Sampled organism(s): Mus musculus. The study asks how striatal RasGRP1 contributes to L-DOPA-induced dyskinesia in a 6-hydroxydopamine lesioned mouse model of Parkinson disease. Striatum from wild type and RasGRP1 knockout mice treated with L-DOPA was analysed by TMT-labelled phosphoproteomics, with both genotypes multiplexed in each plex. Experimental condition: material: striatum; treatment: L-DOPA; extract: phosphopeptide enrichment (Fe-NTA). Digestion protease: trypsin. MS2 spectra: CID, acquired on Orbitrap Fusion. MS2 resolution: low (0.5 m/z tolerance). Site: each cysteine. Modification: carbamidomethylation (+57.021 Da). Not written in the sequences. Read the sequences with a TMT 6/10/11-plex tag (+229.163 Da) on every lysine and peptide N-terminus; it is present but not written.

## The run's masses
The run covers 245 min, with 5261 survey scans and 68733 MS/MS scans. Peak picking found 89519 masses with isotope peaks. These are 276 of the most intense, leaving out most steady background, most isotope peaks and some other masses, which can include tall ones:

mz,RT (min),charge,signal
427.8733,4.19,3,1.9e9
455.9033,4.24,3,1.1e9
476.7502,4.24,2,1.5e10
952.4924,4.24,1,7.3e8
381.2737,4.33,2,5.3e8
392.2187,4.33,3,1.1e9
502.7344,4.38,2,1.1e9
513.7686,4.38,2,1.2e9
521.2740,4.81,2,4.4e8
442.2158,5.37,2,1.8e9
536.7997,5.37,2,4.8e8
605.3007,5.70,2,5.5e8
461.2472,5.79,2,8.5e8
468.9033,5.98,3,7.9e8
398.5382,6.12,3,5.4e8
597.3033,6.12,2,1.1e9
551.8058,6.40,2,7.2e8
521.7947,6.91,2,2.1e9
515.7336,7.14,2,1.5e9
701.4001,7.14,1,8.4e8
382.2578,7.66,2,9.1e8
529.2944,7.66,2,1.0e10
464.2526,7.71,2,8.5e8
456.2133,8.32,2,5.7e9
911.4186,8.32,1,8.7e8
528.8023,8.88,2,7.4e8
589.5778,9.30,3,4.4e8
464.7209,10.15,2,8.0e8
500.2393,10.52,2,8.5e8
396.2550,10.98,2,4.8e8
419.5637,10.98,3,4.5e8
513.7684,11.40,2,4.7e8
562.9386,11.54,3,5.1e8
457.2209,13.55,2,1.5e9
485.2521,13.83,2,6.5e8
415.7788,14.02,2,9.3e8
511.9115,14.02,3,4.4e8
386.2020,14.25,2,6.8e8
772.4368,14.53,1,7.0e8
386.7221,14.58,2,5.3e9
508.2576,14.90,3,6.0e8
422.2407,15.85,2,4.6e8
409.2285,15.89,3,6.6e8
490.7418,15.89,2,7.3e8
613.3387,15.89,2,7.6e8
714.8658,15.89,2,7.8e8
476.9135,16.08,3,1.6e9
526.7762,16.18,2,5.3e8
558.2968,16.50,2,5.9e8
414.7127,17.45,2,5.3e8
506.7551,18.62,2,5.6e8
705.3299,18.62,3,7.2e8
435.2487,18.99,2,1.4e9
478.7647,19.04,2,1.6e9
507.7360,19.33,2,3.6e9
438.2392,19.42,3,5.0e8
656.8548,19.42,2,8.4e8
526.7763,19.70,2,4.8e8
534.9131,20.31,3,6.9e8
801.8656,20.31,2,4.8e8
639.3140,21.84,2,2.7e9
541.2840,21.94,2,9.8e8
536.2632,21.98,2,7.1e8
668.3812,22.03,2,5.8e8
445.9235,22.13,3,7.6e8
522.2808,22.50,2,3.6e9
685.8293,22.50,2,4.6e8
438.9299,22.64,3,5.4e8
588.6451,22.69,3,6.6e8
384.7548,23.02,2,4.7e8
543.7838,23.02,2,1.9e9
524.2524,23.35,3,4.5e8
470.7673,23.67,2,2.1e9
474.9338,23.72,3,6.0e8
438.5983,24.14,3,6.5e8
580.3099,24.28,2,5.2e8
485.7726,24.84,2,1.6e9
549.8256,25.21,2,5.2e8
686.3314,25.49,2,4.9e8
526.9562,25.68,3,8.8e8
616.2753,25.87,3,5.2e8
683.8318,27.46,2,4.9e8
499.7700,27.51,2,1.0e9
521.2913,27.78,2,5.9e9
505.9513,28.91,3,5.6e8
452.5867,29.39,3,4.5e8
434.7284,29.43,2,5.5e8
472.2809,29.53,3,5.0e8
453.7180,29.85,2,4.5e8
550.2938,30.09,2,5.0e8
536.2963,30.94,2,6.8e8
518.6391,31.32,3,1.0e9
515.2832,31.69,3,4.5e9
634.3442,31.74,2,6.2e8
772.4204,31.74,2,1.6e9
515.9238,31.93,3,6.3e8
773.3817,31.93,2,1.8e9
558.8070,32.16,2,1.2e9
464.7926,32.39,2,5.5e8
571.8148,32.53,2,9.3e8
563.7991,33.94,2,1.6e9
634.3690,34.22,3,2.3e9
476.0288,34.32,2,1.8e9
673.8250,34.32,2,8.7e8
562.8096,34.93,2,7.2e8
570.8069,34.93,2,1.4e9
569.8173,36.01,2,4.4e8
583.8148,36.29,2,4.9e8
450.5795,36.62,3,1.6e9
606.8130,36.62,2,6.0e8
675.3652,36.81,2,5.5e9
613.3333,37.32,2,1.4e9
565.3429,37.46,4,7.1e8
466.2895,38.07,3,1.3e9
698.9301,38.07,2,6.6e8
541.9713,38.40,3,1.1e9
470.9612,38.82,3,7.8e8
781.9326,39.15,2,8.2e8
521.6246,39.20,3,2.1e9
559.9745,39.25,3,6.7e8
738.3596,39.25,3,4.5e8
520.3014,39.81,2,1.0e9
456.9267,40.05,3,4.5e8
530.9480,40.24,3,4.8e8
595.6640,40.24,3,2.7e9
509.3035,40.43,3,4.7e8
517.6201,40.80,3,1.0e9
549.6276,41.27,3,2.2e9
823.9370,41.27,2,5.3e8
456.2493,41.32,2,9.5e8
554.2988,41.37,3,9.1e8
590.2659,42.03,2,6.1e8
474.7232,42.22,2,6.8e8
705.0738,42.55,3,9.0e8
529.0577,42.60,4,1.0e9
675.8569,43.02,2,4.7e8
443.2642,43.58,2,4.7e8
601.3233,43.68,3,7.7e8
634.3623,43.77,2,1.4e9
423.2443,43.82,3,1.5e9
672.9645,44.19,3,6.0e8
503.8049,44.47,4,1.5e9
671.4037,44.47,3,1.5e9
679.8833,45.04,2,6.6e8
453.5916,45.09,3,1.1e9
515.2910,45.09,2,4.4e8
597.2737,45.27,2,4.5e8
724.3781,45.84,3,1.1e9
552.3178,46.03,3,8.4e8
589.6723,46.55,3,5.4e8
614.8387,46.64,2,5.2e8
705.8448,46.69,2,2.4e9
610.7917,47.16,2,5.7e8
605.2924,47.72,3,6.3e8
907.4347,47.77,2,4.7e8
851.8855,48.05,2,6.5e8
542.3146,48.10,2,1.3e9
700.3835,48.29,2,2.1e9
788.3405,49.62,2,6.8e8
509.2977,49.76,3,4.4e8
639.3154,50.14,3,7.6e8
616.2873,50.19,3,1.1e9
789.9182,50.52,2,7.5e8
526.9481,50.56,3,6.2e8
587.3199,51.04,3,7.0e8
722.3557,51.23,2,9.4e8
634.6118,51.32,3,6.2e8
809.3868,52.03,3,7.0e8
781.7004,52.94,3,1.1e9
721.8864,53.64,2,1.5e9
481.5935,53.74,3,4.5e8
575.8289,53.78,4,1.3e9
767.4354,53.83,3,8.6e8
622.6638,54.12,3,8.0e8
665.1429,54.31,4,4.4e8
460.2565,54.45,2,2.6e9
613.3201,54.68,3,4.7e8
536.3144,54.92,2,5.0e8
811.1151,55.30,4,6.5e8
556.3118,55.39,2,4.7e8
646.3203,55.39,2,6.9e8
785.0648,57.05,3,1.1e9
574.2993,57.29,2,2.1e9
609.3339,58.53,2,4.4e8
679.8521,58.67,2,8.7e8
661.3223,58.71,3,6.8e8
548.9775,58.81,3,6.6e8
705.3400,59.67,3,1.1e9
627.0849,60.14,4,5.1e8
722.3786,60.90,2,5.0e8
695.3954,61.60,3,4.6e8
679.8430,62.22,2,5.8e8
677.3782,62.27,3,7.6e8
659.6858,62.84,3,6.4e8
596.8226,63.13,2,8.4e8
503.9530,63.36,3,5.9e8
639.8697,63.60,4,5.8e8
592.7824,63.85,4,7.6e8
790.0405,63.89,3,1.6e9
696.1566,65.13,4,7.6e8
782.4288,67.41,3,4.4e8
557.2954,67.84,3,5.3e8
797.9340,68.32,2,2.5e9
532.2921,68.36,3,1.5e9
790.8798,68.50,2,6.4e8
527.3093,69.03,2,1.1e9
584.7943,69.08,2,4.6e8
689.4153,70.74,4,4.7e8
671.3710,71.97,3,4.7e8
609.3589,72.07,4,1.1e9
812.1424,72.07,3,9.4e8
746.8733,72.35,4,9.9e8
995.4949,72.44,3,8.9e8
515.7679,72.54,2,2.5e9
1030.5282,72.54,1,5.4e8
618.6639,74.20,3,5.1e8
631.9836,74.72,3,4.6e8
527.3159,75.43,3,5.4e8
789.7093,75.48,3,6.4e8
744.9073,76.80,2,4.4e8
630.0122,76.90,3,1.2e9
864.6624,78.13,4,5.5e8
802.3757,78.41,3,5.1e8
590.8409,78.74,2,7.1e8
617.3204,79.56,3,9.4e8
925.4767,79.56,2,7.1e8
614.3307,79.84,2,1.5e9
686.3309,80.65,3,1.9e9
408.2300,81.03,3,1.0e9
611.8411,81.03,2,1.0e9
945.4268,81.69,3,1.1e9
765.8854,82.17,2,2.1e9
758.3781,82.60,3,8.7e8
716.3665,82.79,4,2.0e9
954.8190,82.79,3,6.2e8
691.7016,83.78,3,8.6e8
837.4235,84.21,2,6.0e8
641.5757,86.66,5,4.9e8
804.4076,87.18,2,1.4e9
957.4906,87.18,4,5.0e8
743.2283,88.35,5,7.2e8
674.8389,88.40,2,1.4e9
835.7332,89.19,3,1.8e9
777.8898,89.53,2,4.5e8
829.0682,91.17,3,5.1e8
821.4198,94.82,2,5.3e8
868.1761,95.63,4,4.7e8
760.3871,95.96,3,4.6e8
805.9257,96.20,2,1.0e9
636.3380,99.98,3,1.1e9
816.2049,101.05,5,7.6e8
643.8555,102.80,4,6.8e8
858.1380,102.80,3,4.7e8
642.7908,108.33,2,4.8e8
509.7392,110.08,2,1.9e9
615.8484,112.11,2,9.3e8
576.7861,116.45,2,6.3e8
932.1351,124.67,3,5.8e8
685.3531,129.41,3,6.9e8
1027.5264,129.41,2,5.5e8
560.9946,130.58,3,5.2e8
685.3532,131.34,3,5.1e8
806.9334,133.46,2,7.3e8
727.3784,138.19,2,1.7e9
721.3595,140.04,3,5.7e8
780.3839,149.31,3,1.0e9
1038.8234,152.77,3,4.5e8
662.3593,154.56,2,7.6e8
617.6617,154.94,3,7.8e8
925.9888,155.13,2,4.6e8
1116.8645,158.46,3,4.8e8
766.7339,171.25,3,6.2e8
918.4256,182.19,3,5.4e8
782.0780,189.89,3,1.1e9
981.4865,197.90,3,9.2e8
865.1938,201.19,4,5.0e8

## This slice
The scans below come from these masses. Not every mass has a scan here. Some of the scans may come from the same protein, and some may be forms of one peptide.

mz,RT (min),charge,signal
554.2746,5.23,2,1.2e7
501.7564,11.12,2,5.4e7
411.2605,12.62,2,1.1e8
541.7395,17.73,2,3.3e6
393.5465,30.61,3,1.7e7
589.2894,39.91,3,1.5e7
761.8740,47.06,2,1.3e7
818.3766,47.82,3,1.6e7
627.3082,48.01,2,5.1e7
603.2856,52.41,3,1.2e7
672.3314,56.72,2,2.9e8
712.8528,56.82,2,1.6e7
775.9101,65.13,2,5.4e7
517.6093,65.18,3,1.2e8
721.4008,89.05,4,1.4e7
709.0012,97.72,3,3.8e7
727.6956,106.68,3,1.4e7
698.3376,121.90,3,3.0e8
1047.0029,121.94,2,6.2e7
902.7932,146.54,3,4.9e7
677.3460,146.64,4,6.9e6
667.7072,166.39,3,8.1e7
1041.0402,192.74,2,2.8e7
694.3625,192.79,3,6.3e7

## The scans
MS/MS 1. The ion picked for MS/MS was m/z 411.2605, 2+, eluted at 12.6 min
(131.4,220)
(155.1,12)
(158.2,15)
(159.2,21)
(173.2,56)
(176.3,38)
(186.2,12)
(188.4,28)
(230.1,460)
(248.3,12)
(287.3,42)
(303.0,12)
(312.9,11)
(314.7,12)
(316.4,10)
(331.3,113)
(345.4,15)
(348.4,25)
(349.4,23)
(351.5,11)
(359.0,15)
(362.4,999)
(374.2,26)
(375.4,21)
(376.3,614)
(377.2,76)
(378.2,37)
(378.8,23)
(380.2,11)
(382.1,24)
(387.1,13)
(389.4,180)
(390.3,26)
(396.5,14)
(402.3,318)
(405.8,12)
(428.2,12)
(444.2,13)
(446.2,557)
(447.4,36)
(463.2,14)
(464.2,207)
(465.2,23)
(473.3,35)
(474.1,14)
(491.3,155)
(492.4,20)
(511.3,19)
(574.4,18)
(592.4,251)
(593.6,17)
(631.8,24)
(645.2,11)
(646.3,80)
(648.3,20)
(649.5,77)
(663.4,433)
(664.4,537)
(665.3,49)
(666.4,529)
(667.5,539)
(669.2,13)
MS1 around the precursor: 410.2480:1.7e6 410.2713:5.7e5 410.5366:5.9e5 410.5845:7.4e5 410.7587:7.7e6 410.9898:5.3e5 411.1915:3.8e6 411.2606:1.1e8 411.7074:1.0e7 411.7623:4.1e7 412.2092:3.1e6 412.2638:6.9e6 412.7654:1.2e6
Peak annotations: no assignments
Putative peptide: unassigned

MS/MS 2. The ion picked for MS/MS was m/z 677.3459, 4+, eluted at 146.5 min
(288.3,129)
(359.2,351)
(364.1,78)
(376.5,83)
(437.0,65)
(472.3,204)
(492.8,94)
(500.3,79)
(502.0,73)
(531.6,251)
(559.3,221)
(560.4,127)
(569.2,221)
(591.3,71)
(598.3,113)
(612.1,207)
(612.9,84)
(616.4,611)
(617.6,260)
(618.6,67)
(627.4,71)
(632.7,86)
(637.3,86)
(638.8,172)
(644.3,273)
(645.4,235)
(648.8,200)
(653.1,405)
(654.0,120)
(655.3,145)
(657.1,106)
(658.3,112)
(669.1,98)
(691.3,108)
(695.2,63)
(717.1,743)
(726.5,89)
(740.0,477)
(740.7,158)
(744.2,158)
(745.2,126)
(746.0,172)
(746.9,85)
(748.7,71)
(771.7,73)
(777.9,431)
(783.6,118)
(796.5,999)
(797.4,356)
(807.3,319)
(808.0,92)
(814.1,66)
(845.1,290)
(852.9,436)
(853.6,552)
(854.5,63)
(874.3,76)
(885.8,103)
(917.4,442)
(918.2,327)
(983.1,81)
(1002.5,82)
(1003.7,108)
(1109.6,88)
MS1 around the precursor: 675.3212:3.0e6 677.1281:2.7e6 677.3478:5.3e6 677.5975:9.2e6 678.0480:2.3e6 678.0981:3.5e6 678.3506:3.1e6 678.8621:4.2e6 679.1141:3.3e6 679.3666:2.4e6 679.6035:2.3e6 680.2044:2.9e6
Peak annotations: 288.3 [y2], 359.2 [y3], 472.3 [y4], 502.0 [y9 2+], 559.3 [y5], 598.3 [y6-H2O or a4], 616.4 [y6], 617.6 [y6 iso1], 653.1 [precursor-H3PO4 4+], 726.5 [a5 or y7-H2O], 740.0 [b11 2+], 744.2 [y7], 796.5 [b12 2+], 852.9 [b13 2+], 917.4 [b14 2+], 1002.5 [y9]
Putative peptide: LDPAQS(+79.97)ASRENLLEEQGSIALR - 70%; else LDPAQSAS(+79.97)RENLLEEQGSIALR - 25%
The fragments leave the site open.

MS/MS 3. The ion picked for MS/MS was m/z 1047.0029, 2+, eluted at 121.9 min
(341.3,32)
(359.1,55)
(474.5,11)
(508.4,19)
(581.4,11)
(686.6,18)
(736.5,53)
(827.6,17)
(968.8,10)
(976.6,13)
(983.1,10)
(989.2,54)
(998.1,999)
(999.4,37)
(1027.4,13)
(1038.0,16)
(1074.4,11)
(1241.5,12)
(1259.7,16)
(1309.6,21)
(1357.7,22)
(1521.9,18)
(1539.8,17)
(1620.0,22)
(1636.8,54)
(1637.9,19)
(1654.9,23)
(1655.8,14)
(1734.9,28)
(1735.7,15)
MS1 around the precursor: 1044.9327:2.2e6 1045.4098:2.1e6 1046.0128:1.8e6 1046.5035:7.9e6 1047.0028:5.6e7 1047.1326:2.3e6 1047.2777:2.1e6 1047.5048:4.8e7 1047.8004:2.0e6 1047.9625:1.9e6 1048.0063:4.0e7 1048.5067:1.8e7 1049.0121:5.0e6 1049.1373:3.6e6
Peak annotations: 341.3 [y3-H2O], 359.1 [y3], 508.4 [b2], 736.5 [b4], 998.1 [precursor-H3PO4 2+], 1259.7 [y9-H3PO4], 1309.6 [b7-H3PO4], 1357.7 [y9], 1521.9 [b9-H3PO4], 1620.0 [b9], 1636.8 [b10-H3PO4], 1637.9 [b10-H3PO4 iso1], 1734.9 [b10], 1735.7 [b10 iso1]
Putative peptide: YDLDFKS(+79.97)PDDPSR - 90%

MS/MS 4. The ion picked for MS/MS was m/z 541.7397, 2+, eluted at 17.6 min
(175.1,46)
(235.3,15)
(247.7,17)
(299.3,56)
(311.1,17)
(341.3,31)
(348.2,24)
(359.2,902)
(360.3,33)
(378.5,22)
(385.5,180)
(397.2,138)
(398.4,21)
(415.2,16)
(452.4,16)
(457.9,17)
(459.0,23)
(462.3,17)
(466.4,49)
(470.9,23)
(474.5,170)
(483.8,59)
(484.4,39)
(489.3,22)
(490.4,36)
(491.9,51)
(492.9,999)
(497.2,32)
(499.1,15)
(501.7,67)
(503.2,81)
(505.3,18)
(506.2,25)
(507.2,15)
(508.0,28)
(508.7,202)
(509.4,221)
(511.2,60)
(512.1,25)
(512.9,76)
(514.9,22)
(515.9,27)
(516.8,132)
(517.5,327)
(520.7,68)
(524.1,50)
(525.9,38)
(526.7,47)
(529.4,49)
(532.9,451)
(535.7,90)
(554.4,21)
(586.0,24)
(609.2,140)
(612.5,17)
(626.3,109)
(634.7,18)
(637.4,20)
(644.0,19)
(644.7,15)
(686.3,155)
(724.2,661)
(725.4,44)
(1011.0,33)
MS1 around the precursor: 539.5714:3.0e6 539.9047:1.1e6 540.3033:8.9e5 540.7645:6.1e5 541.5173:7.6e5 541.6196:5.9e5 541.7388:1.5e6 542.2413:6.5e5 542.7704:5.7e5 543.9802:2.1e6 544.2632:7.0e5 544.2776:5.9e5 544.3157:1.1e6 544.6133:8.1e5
Relative to scan 3, the neutral mass is about 1010.53 Da lighter. Recurring here: scan 3's y3. Shifted by that mass: scan 3's b9 to 609.2 (b3 here), b10 to 724.2 (b4 here).
Peak annotations: 175.1 [y1], 359.2 [y3], 360.3 [y3 iso1], 397.2 [b1], 398.4 [b1 iso1], 492.9 [precursor-H3PO4 2+], 511.2 [b3-H3PO4], 512.1 [b3-H3PO4 iso1], 532.9 [precursor-H2O 2+], 609.2 [b3], 626.3 [b4-H3PO4], 686.3 [y6], 724.2 [b4], 725.4 [b4 iso1]
Putative peptide: S(+79.97)PDDPSR - 95%

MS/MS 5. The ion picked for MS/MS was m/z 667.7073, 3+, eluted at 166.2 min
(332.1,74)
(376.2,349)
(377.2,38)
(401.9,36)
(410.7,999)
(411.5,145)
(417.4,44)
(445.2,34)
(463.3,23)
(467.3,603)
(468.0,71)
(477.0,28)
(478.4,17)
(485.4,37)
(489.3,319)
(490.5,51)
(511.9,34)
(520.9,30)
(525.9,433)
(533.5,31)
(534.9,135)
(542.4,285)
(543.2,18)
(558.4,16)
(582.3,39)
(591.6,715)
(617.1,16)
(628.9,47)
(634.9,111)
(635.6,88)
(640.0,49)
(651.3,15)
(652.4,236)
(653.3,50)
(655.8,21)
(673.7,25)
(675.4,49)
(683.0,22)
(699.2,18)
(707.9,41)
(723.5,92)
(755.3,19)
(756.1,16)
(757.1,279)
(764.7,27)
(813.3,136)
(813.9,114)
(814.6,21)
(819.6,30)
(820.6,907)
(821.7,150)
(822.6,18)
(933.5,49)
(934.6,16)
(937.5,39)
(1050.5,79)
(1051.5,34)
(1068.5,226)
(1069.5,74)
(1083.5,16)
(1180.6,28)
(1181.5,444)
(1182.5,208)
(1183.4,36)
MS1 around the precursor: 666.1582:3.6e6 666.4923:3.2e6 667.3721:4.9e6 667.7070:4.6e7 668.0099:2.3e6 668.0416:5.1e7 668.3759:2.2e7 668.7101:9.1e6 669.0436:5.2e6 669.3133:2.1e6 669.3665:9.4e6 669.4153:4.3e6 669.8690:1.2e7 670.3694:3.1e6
Peak annotations: 376.2 [y1], 377.2 [y1 iso1], 410.7 [y5 2+], 467.3 [y6 2+], 489.3 [y2], 490.5 [y2 iso1], 525.9 [b8-H2O 2+], 534.9 [b8 2+], 542.4 [b9-H3PO4 2+], 582.3 [b9-H2O 2+], 591.6 [b9 2+], 634.9 [precursor-H3PO4 3+], 640.0 [b10 2+], 652.4 [y3], 653.3 [y3 iso1], 675.4 [b11 2+], 707.9 [b12-H3PO4 2+], 723.5 [y4], 757.1 [b12 2+], 813.3 [b13 2+], 820.6 [y5], 821.7 [y5 iso1], 933.5 [y6], 934.6 [y6 iso1], 1050.5 [b8-H2O], 1051.5 [b8-H2O iso1], 1068.5 [b8], 1069.5 [b8 iso1], 1083.5 [b9-H3PO4], 1180.6 [b10-H3PO4], 1181.5 [b9], 1182.5 [b9 iso1]
Putative peptide: SVSTS(+79.97)PSILPAYLK - 65%; else SVS(+79.97)TSPSILPAYLK - 15%; else S(+79.97)VSTSPSILPAYLK - 5%; else SVST(+79.97)SPSILPAYLK - 5%
The fragments leave the site open.

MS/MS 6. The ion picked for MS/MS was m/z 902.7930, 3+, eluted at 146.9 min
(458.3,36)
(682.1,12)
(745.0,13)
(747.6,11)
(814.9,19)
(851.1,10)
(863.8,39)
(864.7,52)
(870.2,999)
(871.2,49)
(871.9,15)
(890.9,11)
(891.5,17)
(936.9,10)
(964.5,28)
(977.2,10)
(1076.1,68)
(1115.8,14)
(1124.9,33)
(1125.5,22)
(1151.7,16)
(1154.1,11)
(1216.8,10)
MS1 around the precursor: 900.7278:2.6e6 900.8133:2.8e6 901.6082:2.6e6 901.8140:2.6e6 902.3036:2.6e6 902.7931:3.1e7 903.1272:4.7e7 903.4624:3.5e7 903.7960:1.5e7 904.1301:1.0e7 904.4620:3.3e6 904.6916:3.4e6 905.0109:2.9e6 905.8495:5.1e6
Peak annotations: 458.3 [b2], 870.2 [precursor-H3PO4 3+], 1076.1 [y20-H3PO4 2+], 1124.9 [y20 2+]
Putative peptide: LDPAQSAS(+79.97)RENLLEEQGSIALR - 45%; else LDPAQS(+79.97)ASRENLLEEQGSIALR - 40%; else LDPAQSASRENLLEEQGS(+79.97)IALR - 5%
The fragments leave the site open.

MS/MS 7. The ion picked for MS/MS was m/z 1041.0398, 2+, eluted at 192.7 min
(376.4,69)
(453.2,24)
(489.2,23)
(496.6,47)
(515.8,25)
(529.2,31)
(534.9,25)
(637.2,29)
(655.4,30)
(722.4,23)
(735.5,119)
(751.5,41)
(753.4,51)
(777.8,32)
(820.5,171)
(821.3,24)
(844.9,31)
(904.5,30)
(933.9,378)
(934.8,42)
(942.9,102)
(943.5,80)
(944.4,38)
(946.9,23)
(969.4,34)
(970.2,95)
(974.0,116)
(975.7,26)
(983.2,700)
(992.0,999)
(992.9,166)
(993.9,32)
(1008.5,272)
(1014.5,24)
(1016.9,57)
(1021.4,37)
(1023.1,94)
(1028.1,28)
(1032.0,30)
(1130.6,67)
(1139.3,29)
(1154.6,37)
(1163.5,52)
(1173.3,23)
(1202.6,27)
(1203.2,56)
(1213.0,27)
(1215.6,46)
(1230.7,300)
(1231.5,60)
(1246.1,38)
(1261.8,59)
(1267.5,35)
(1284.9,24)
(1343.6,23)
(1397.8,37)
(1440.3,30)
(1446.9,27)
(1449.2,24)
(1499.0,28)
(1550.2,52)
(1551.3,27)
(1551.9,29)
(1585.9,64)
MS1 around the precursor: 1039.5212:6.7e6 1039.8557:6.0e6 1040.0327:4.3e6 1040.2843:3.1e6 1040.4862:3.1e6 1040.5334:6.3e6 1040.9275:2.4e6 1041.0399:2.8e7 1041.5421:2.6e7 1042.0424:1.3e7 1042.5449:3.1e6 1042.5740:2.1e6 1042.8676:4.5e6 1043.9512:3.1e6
Peak annotations: 376.4 [y1], 753.4 [b5-H3PO4], 820.5 [y5], 821.3 [y5 iso1], 933.9 [y6], 934.8 [y6 iso1], 992.0 [precursor-H3PO4 2+], 1130.6 [b8-H2O], 1213.0 [y9-H2O], 1230.7 [y9], 1231.5 [y9 iso1], 1261.8 [b9], 1397.8 [y10], 1499.0 [y11], 1585.9 [y12]
Putative peptide: S(+79.97)VSTS(+79.97)PSILPAYLK - 65%; else SVS(+79.97)TS(+79.97)PSILPAYLK - 20%; else SVST(+79.97)S(+79.97)PSILPAYLK - 5%
The fragments leave the site open.

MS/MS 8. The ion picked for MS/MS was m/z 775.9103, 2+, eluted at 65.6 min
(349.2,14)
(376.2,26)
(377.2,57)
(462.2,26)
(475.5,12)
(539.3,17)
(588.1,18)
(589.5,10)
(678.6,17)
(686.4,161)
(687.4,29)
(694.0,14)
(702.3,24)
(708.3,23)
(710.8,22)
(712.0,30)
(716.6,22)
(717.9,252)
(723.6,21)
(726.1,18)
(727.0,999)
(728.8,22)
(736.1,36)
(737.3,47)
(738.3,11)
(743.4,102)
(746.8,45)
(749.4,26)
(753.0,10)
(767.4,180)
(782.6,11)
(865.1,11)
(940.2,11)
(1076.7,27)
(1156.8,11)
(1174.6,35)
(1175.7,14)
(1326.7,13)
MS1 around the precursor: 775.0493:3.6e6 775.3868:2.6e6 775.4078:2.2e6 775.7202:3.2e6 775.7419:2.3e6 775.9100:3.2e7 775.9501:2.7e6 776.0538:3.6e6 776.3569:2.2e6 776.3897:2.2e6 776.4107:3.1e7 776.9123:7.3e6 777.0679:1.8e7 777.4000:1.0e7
Peak annotations: 349.2 [a1], 376.2 [y1], 377.2 [b1], 686.4 [y4], 687.4 [y4 iso1], 727.0 [precursor-H3PO4 2+], 1076.7 [y8-H3PO4], 1174.6 [y8]
Putative peptide: FPHSS(+79.97)PNVK - 85%; else FPHS(+79.97)SPNVK - 10%
The fragments leave the site open.

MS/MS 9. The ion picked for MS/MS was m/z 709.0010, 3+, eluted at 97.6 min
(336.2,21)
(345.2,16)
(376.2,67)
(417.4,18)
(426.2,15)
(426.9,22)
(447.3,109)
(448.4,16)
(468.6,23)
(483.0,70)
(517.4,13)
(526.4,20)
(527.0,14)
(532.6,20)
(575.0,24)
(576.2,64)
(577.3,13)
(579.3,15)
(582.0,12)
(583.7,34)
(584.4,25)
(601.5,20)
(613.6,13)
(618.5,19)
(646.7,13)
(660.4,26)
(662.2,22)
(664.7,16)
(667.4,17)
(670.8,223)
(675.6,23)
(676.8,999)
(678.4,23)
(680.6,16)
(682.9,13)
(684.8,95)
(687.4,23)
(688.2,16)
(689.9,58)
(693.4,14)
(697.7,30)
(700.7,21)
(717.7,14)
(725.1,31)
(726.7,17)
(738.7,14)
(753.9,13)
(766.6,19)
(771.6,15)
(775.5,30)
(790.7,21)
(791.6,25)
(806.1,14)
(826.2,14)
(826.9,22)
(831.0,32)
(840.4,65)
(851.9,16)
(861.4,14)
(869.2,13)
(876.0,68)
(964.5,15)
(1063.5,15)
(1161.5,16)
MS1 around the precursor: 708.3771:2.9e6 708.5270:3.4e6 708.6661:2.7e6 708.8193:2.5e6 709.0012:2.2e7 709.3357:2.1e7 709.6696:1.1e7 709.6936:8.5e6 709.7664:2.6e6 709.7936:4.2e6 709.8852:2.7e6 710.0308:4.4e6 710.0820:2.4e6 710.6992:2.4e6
Peak annotations: 376.2 [y1], 447.3 [y2], 448.4 [y2 iso1], 526.4 [b7 2+], 576.2 [y3], 577.3 [y3 iso1], 670.8 [y10-H3PO4 2+], 675.6 [b10-H3PO4 2+], 676.8 [precursor-H3PO4 3+], 725.1 [b10 2+], 790.7 [b12-H3PO4 2+]
Putative peptide: FSHSYLSDS(+79.97)DTEAK - 75%; else FSHSYLS(+79.97)DSDTEAK - 15%; else FSHSYLSDSDT(+79.97)EAK - 10%
The fragments leave the site open.

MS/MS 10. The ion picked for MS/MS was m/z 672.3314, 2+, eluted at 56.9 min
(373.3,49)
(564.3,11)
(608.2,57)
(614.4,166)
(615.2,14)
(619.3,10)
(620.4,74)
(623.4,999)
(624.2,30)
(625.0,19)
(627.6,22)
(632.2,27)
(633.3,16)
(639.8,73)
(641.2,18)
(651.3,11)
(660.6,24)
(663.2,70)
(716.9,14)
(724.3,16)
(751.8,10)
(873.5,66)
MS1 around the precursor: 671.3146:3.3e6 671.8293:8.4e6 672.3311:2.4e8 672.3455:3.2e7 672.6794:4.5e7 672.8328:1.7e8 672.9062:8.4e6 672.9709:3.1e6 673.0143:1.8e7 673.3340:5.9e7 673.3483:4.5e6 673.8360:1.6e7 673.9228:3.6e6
Peak annotations: 373.3 [y3], 620.4 [b4], 623.4 [precursor-H3PO4 2+], 663.2 [precursor-H2O 2+], 873.5 [b7-H3PO4]
Putative peptide: GAYVPSS(+79.97)PTR - 75%; else GAYVPS(+79.97)SPTR - 15%
The fragments leave the site open.

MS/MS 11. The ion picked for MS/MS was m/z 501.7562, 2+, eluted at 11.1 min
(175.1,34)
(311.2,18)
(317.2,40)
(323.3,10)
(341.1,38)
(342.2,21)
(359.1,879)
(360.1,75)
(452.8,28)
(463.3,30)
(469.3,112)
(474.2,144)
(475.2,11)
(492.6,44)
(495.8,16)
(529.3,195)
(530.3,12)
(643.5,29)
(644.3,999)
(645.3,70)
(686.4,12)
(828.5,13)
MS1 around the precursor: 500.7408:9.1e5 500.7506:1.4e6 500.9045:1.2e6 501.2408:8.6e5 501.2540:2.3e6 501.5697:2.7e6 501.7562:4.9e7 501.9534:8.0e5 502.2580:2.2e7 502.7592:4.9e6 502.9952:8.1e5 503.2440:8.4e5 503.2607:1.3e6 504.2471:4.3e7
Compared with scan 4, the neutral mass is about 79.97 Da lighter. Recurring here: scan 4's y1 and y3. Moved by the same mass: scan 4's b1 to 317.2, b3 to 529.3, b4 to 644.3.
Peak annotations: 175.1 [y1], 317.2 [b1], 341.1 [y3-H2O], 359.1 [y3], 360.1 [y3 iso1], 474.2 [y4], 475.2 [y4 iso1], 492.6 [precursor-H2O 2+], 529.3 [b3], 530.3 [b3 iso1], 644.3 [b4], 645.3 [b4 iso1], 828.5 [b6]
Putative peptide: SPDDPSR - 98%

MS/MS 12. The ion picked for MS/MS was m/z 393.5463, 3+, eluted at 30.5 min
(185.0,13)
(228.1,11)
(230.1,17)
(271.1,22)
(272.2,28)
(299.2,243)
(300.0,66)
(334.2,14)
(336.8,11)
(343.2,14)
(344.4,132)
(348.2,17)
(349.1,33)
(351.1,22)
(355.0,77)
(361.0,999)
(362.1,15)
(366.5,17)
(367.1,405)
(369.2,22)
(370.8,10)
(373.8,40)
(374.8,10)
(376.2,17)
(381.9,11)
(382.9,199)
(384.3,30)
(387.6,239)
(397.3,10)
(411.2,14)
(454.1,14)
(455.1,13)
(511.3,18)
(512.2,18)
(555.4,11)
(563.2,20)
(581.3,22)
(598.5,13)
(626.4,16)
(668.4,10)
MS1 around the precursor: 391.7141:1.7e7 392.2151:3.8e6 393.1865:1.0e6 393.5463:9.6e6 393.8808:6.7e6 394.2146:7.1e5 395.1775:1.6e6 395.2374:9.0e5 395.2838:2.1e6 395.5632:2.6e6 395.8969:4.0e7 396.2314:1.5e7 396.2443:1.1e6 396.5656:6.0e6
Peak annotations: 272.2 [y2], 361.0 [precursor-H3PO4 3+], 367.1 [b5-H2O 2+], 369.2 [a1], 382.9 [y7-H2O 2+], 387.6 [precursor-H2O 3+], 581.3 [b3]
Putative peptide: S(+79.97)PSGLRPR - 95%

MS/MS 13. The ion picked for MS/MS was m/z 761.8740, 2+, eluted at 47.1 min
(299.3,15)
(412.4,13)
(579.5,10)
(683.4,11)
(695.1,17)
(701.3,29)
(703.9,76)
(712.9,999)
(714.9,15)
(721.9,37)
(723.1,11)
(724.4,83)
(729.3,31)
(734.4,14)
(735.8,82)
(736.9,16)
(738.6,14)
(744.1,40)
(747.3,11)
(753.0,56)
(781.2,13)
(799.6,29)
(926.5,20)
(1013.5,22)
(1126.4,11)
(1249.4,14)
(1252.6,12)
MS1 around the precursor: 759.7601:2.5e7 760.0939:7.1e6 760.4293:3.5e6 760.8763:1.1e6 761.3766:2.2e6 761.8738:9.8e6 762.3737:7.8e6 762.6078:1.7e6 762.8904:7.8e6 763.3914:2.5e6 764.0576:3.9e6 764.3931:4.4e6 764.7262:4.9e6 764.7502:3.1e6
Peak annotations: 412.4 [b2-H3PO4], 701.3 [b5-H3PO4], 712.9 [precursor-H3PO4 2+], 724.4 [y5], 753.0 [precursor-H2O 2+], 799.6 [b5], 926.5 [y7], 1013.5 [y8]
Putative peptide: S(+79.97)ISSDSSSSK - 90%

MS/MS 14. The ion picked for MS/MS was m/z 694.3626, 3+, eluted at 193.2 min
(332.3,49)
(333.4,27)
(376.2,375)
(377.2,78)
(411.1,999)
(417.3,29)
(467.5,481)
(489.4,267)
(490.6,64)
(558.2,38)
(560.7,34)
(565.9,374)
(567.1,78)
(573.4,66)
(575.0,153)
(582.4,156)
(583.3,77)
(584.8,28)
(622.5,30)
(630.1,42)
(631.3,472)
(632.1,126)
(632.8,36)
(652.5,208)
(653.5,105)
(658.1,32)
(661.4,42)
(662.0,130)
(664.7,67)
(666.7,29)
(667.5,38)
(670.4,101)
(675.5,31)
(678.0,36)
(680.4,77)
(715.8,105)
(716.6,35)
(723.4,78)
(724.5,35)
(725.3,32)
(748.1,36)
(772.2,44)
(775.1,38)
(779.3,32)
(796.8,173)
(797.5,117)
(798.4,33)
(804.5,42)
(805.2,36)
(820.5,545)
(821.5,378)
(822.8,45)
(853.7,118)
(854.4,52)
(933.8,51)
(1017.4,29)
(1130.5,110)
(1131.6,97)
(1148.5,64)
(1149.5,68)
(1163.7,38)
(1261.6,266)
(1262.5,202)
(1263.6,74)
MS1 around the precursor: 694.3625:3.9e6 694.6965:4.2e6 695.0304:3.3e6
Peak annotations: 376.2 [y1], 377.2 [y1 iso1], 411.1 [y5 2+], 467.5 [y6 2+], 489.4 [y2], 565.9 [b8-H2O 2+], 575.0 [b8 2+], 582.4 [b9-H3PO4 2+], 631.3 [b9 2+], 652.5 [y3], 653.5 [y3 iso1], 662.0 [precursor-H3PO4 3+], 715.8 [b11 2+], 723.4 [y4], 724.5 [y4 iso1], 748.1 [b12-H3PO4 2+], 796.8 [b12 2+], 804.5 [b13-H3PO4 2+], 820.5 [y5], 853.7 [b13 2+], 1017.4 [b7-H2O], 1130.5 [b8-H2O], 1131.6 [b8-H2O iso1], 1148.5 [b8], 1261.6 [b9], 1262.5 [b9 iso1]
Putative peptide: SVS(+79.97)TS(+79.97)PSILPAYLK - 45%; else S(+79.97)VSTS(+79.97)PSILPAYLK - 30%; else SVST(+79.97)S(+79.97)PSILPAYLK - 10%; else SVS(+79.97)T(+79.97)SPSILPAYLK - 5%
The fragments leave the site open.

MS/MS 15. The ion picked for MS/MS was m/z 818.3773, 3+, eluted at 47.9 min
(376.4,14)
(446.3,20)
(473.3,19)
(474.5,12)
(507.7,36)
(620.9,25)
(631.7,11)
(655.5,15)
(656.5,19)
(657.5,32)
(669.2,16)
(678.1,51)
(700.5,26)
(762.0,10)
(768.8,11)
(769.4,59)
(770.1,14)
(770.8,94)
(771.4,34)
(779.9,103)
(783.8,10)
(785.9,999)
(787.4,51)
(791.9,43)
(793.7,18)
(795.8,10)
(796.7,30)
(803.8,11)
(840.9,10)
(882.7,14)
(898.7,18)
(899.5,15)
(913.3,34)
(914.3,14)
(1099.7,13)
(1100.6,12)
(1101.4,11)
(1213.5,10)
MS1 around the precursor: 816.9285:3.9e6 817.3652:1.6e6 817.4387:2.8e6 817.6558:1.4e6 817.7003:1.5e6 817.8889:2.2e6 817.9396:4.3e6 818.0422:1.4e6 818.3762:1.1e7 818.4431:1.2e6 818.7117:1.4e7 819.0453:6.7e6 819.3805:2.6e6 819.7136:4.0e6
Peak annotations: 507.7 [y7 2+], 620.9 [y9 2+], 657.5 [y6], 678.1 [y10 2+], 700.5 [b5-H3PO4], 770.8 [y12 2+], 785.9 [precursor-H3PO4 3+], 913.3 [b6], 914.3 [b6 iso1]
Putative peptide: S(+79.97)EANSN(+0.98)GENPEKPGCPAR - 55%; else something unlisted - 45%

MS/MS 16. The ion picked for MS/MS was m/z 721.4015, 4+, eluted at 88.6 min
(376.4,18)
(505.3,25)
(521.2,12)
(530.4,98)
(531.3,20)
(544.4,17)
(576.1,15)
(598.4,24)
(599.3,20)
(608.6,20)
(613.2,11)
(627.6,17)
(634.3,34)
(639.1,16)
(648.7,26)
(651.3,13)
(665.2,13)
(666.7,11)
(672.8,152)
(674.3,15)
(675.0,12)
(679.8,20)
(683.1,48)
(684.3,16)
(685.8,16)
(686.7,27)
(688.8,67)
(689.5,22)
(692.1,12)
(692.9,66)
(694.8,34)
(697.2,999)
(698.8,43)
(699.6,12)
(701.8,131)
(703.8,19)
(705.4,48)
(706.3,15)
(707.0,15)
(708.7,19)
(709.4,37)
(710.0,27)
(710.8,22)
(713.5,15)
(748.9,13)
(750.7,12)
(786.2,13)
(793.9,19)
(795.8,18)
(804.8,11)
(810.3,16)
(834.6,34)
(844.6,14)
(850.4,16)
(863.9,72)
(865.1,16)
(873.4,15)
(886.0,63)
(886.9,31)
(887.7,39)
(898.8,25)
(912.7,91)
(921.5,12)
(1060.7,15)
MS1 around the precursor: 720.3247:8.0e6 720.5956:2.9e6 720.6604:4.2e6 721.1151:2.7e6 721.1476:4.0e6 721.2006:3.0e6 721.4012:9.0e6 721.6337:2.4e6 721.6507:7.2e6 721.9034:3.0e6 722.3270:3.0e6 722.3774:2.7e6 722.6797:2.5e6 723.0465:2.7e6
Peak annotations: 505.3 [y2], 530.4 [y7 2+ or b8-H3PO4 3+], 634.3 [y3], 697.2 [precursor-H3PO4 4+], 834.6 [y5], 863.9 [b9-H3PO4 2+], 912.7 [b9 2+]
Putative peptide: KEGS(+79.97)KEFIHPQSIEEK - 95%

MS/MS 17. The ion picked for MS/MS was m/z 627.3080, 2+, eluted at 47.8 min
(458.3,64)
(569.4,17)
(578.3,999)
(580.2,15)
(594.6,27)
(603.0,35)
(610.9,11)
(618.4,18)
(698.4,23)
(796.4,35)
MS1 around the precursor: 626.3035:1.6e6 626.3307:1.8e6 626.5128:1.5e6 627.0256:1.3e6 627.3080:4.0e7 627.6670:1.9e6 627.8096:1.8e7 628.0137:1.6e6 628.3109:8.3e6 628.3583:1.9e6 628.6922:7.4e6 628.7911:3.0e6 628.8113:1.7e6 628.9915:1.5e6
Peak annotations: 458.3 [b2], 578.3 [precursor-H3PO4 2+], 698.4 [y7-H3PO4], 796.4 [y7]
Putative peptide: LDPAQS(+79.97)ASR - 30%; else LDPAQSAS(+79.97)R - 30%; else something unlisted - 40%
The fragments leave the site open.

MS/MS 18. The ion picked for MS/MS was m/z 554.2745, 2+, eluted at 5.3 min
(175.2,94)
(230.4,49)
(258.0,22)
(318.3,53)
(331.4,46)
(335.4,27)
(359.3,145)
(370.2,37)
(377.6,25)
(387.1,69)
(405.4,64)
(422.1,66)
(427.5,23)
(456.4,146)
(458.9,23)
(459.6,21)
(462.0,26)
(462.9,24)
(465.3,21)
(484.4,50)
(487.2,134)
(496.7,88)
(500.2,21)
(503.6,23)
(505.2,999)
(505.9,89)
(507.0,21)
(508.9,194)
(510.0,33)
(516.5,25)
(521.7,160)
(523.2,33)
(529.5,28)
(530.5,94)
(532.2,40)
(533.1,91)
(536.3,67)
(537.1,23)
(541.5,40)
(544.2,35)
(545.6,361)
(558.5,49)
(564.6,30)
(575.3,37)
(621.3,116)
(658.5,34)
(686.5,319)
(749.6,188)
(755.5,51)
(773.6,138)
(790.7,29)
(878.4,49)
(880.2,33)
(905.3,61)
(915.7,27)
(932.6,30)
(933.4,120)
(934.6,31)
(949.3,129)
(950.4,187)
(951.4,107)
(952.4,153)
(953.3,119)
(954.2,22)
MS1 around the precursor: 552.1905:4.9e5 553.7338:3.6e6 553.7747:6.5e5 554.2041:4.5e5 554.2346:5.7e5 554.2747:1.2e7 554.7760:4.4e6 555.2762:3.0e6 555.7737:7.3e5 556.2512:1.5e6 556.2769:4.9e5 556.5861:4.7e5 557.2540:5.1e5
Peak annotations: 175.2 [y1], 318.3 [y2-NH3], 331.4 [a1], 335.4 [y2], 359.3 [b1], 422.1 [y3], 487.2 [b2], 530.5 [a3], 541.5 [b3-NH3], 545.6 [precursor-H2O 2+], 558.5 [b3], 621.3 [y5], 686.5 [b4], 749.6 [y6], 755.5 [b5-H2O], 773.6 [b5], 933.4 [b6], 934.6 [b6 iso1]
Putative peptide: EQAQSCR - 90%

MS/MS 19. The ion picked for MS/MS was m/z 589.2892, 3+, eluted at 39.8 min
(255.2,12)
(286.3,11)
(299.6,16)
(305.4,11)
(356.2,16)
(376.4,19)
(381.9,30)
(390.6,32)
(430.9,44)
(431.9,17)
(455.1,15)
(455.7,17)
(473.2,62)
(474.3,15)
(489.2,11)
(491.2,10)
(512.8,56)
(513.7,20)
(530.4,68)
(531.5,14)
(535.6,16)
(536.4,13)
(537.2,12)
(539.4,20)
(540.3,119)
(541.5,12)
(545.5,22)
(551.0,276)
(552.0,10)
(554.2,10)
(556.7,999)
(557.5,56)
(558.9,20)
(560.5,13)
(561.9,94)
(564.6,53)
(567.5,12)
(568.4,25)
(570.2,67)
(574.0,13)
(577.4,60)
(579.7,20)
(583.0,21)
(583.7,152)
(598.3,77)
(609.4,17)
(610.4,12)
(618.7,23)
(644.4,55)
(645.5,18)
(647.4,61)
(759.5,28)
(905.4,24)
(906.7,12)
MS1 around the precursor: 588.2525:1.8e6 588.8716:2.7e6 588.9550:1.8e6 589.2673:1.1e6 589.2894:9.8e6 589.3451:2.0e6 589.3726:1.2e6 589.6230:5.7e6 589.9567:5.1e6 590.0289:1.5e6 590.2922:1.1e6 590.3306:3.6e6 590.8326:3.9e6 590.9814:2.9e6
Peak annotations: 390.6 [b6-H3PO4 2+], 473.2 [y2], 474.3 [y2 iso1], 512.8 [b8-H3PO4 2+], 530.4 [y3], 531.5 [y3 iso1], 556.7 [precursor-H3PO4 3+], 561.9 [b8 2+], 618.7 [b9 2+], 644.4 [y4], 645.5 [y4 iso1], 759.5 [y5]
Putative peptide: SGSHLS(+79.97)EDNGPK - 80%; else S(+79.97)GSHLSEDNGPK - 15%; else SGS(+79.97)HLSEDNGPK - 5%
The fragments leave the site open.

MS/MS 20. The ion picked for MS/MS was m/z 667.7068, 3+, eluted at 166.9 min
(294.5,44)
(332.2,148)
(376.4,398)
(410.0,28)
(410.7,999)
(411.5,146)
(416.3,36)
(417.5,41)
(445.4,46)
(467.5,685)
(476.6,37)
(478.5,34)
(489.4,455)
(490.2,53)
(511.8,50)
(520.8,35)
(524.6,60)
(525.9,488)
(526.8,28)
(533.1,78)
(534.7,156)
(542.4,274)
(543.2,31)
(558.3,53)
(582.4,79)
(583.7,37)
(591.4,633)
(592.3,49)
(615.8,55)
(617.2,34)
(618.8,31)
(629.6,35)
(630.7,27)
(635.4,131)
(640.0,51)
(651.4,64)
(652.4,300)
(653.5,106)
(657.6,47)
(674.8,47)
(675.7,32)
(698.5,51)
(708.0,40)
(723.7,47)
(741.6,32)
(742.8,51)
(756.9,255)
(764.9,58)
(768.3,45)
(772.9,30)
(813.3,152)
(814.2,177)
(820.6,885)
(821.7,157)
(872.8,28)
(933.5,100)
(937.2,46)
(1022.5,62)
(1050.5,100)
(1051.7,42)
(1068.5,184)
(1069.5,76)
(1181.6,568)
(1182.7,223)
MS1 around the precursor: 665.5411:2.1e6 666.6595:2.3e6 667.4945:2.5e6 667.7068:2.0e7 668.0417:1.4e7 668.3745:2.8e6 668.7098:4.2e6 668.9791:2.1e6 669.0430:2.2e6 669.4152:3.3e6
Peak annotations: 376.4 [y1], 410.7 [y5 2+], 416.3 [b2], 467.5 [y6 2+], 489.4 [y2], 490.2 [y2 iso1], 525.9 [b8-H2O 2+], 534.7 [b8 2+], 542.4 [b9-H3PO4 2+], 591.4 [b9 2+], 615.8 [y9 2+], 640.0 [b10 2+], 652.4 [y3], 653.5 [y3 iso1], 708.0 [b12-H3PO4 2+], 756.9 [b12 2+], 813.3 [b13 2+], 820.6 [y5], 821.7 [y5 iso1], 933.5 [y6], 1050.5 [b8-H2O], 1051.7 [b8-H2O iso1], 1068.5 [b8], 1069.5 [b8 iso1], 1181.6 [b9], 1182.7 [b9 iso1]
Putative peptide: SVSTS(+79.97)PSILPAYLK - 65%; else SVS(+79.97)TSPSILPAYLK - 20%; else SVST(+79.97)SPSILPAYLK - 15%
The fragments leave the site open.

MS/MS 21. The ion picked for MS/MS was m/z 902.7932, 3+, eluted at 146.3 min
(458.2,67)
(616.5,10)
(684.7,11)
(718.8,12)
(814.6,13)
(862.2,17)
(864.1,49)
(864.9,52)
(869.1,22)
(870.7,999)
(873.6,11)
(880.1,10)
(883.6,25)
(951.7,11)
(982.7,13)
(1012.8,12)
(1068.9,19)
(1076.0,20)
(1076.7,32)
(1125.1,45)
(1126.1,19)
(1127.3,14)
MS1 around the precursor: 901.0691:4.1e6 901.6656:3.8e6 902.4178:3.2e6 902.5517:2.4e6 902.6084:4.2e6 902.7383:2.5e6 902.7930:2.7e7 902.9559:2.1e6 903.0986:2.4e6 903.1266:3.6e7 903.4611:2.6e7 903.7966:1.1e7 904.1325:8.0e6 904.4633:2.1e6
Peak annotations: 458.2 [b2], 1125.1 [y20 2+]
Putative peptide: LDPAQSAS(+79.97)RENLLEEQGSIALR - 45%; else LDPAQS(+79.97)ASRENLLEEQGSIALR - 40%; else LDPAQSASRENLLEEQGS(+79.97)IALR - 5%
The fragments leave the site open.

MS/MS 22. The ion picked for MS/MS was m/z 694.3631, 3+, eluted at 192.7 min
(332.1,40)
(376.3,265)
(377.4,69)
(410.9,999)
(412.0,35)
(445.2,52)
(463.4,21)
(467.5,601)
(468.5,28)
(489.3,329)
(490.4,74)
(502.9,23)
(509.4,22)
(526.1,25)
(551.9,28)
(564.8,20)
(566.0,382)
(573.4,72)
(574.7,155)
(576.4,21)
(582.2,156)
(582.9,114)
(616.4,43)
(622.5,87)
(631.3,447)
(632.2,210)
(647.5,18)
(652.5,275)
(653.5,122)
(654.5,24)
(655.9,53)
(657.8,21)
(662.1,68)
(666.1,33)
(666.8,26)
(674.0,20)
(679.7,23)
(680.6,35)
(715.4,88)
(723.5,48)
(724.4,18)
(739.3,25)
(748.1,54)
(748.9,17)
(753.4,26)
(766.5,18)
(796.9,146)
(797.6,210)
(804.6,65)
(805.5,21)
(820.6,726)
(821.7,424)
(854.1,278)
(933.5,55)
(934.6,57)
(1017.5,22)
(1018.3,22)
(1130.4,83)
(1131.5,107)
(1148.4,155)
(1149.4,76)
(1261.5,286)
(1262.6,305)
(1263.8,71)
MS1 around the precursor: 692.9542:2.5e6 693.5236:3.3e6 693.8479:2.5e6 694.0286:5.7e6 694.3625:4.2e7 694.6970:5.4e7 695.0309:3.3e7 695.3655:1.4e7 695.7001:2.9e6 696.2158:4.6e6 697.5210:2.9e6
Peak annotations: 376.3 [y1], 377.4 [y1 iso1], 410.9 [y5 2+], 467.5 [y6 2+], 489.3 [y2], 490.4 [y2 iso1], 566.0 [b8-H2O 2+], 574.7 [b8 2+], 582.2 [b9-H3PO4 2+], 622.5 [b9-H2O 2+], 631.3 [b9 2+], 652.5 [y3], 653.5 [y3 iso1], 679.7 [b10 2+], 715.4 [b11 2+], 723.5 [y4], 724.4 [y4 iso1], 753.4 [b5-H3PO4], 796.9 [b12 2+], 820.6 [y5], 821.7 [y5 iso1], 933.5 [y6], 1130.4 [b8-H2O], 1148.4 [b8], 1149.4 [b8 iso1], 1261.5 [b9]
Putative peptide: S(+79.97)VSTS(+79.97)PSILPAYLK - 25%; else SVS(+79.97)TS(+79.97)PSILPAYLK - 25%; else SVST(+79.97)S(+79.97)PSILPAYLK - 20%; else SVSTS(+79.97)PS(+79.97)ILPAYLK - 15%; else something unlisted - 15%
The fragments leave the site open.

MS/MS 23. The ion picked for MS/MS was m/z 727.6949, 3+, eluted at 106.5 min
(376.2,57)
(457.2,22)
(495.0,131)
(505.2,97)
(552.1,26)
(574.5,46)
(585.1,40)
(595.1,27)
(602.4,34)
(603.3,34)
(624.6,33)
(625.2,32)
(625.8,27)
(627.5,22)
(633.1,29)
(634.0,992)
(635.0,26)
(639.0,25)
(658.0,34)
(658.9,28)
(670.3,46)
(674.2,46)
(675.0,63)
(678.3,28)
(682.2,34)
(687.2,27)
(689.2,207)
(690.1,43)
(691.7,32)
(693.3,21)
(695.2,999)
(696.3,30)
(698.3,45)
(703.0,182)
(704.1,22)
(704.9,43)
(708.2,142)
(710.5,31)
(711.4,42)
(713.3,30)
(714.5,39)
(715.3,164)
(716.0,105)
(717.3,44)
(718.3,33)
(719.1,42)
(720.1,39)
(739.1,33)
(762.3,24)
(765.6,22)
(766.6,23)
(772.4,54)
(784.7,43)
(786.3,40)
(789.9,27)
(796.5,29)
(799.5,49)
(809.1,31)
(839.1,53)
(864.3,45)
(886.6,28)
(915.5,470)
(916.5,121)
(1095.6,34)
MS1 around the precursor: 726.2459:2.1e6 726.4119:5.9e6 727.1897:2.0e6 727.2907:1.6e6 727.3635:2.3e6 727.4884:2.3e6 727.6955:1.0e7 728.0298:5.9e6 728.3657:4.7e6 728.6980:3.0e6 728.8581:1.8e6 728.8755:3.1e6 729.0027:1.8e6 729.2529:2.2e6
Peak annotations: 376.2 [y1], 495.0 [y6 2+], 505.2 [y2], 634.0 [y8 2+], 689.2 [y9-H2O 2+], 695.2 [precursor-H3PO4 3+], 715.3 [b5], 762.3 [y4], 786.3 [b6], 915.5 [b7], 916.5 [b7 iso1]
Putative peptide: LISGDAEPT(+79.97)PEQEEK - 99%

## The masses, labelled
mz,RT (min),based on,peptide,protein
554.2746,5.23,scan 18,EQAQSCR,Sptan1
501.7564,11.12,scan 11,SPDDPSR,Eno1
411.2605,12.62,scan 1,unassigned,-
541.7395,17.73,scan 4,S(+79.97)PDDPSR,Eno1
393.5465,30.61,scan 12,S(+79.97)PSGLRPR,Tsc2
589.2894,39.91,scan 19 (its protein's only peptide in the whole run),SGSHLS(+79.97)EDNGPK (site uncertain),Dlgap4 (rests on one peptide)
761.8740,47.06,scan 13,S(+79.97)ISSDSSSSK,Gprin3
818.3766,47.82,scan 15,S(+79.97)EANSN(+0.98)GENPEKPGCPAR (uncertain),"Gprin3, if the peptide is right"
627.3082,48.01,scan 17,LDPAQS(+79.97)ASR (only a guess),"Sptan1, if the peptide is right"
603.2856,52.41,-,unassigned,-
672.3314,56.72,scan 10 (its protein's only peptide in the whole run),GAYVPSS(+79.97)PTR (site uncertain),Wipi2 (rests on one peptide)
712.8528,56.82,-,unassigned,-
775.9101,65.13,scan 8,FPHSS(+79.97)PNVK (site uncertain),Dgkb
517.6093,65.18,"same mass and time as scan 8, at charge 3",FPHSS(+79.97)PNVK (site uncertain),Dgkb
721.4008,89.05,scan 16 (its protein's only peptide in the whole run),KEGS(+79.97)KEFIHPQSIEEK,Ate1 (rests on one peptide)
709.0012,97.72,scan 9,FSHSYLSDS(+79.97)DTEAK (site uncertain),Myo18a
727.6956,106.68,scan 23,LISGDAEPT(+79.97)PEQEEK,Mycbp2
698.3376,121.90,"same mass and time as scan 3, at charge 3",YDLDFKS(+79.97)PDDPSR,Eno1
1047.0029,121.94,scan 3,YDLDFKS(+79.97)PDDPSR,Eno1
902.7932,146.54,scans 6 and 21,LDPAQSAS(+79.97)RENLLEEQGSIALR (site uncertain),Sptan1
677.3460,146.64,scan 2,LDPAQS(+79.97)ASRENLLEEQGSIALR (site uncertain),Sptan1
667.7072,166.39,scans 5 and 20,SVSTS(+79.97)PSILPAYLK (site uncertain),Gprin3
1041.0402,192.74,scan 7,S(+79.97)VSTS(+79.97)PSILPAYLK (site uncertain),Gprin3
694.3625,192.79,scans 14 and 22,SVS(+79.97)TS(+79.97)PSILPAYLK (site uncertain),Gprin3

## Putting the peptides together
- Scans 2, 6, 18 and 21: 2 peptides of Spectrin alpha chain, non-erythrocytic 1 (Sptan1, P16546). These scans cover residues 951-957 and 1024-1045 of its 2472 residues. Scan 17 may belong here too.
- Scans 3, 4 and 11: 2 peptides of Alpha-enolase (Eno1, P17182). These scans cover residues 257-269 of its 434 residues.
- Scans 5, 7, 13, 14 and 20: 2 peptides of G protein-regulated inducer of neurite outgrowth 3 (Gprin3, Q8BWS5). These scans cover residues 323-336 and 721-730 of its 763 residues. Scans 15 and 22 may belong here too.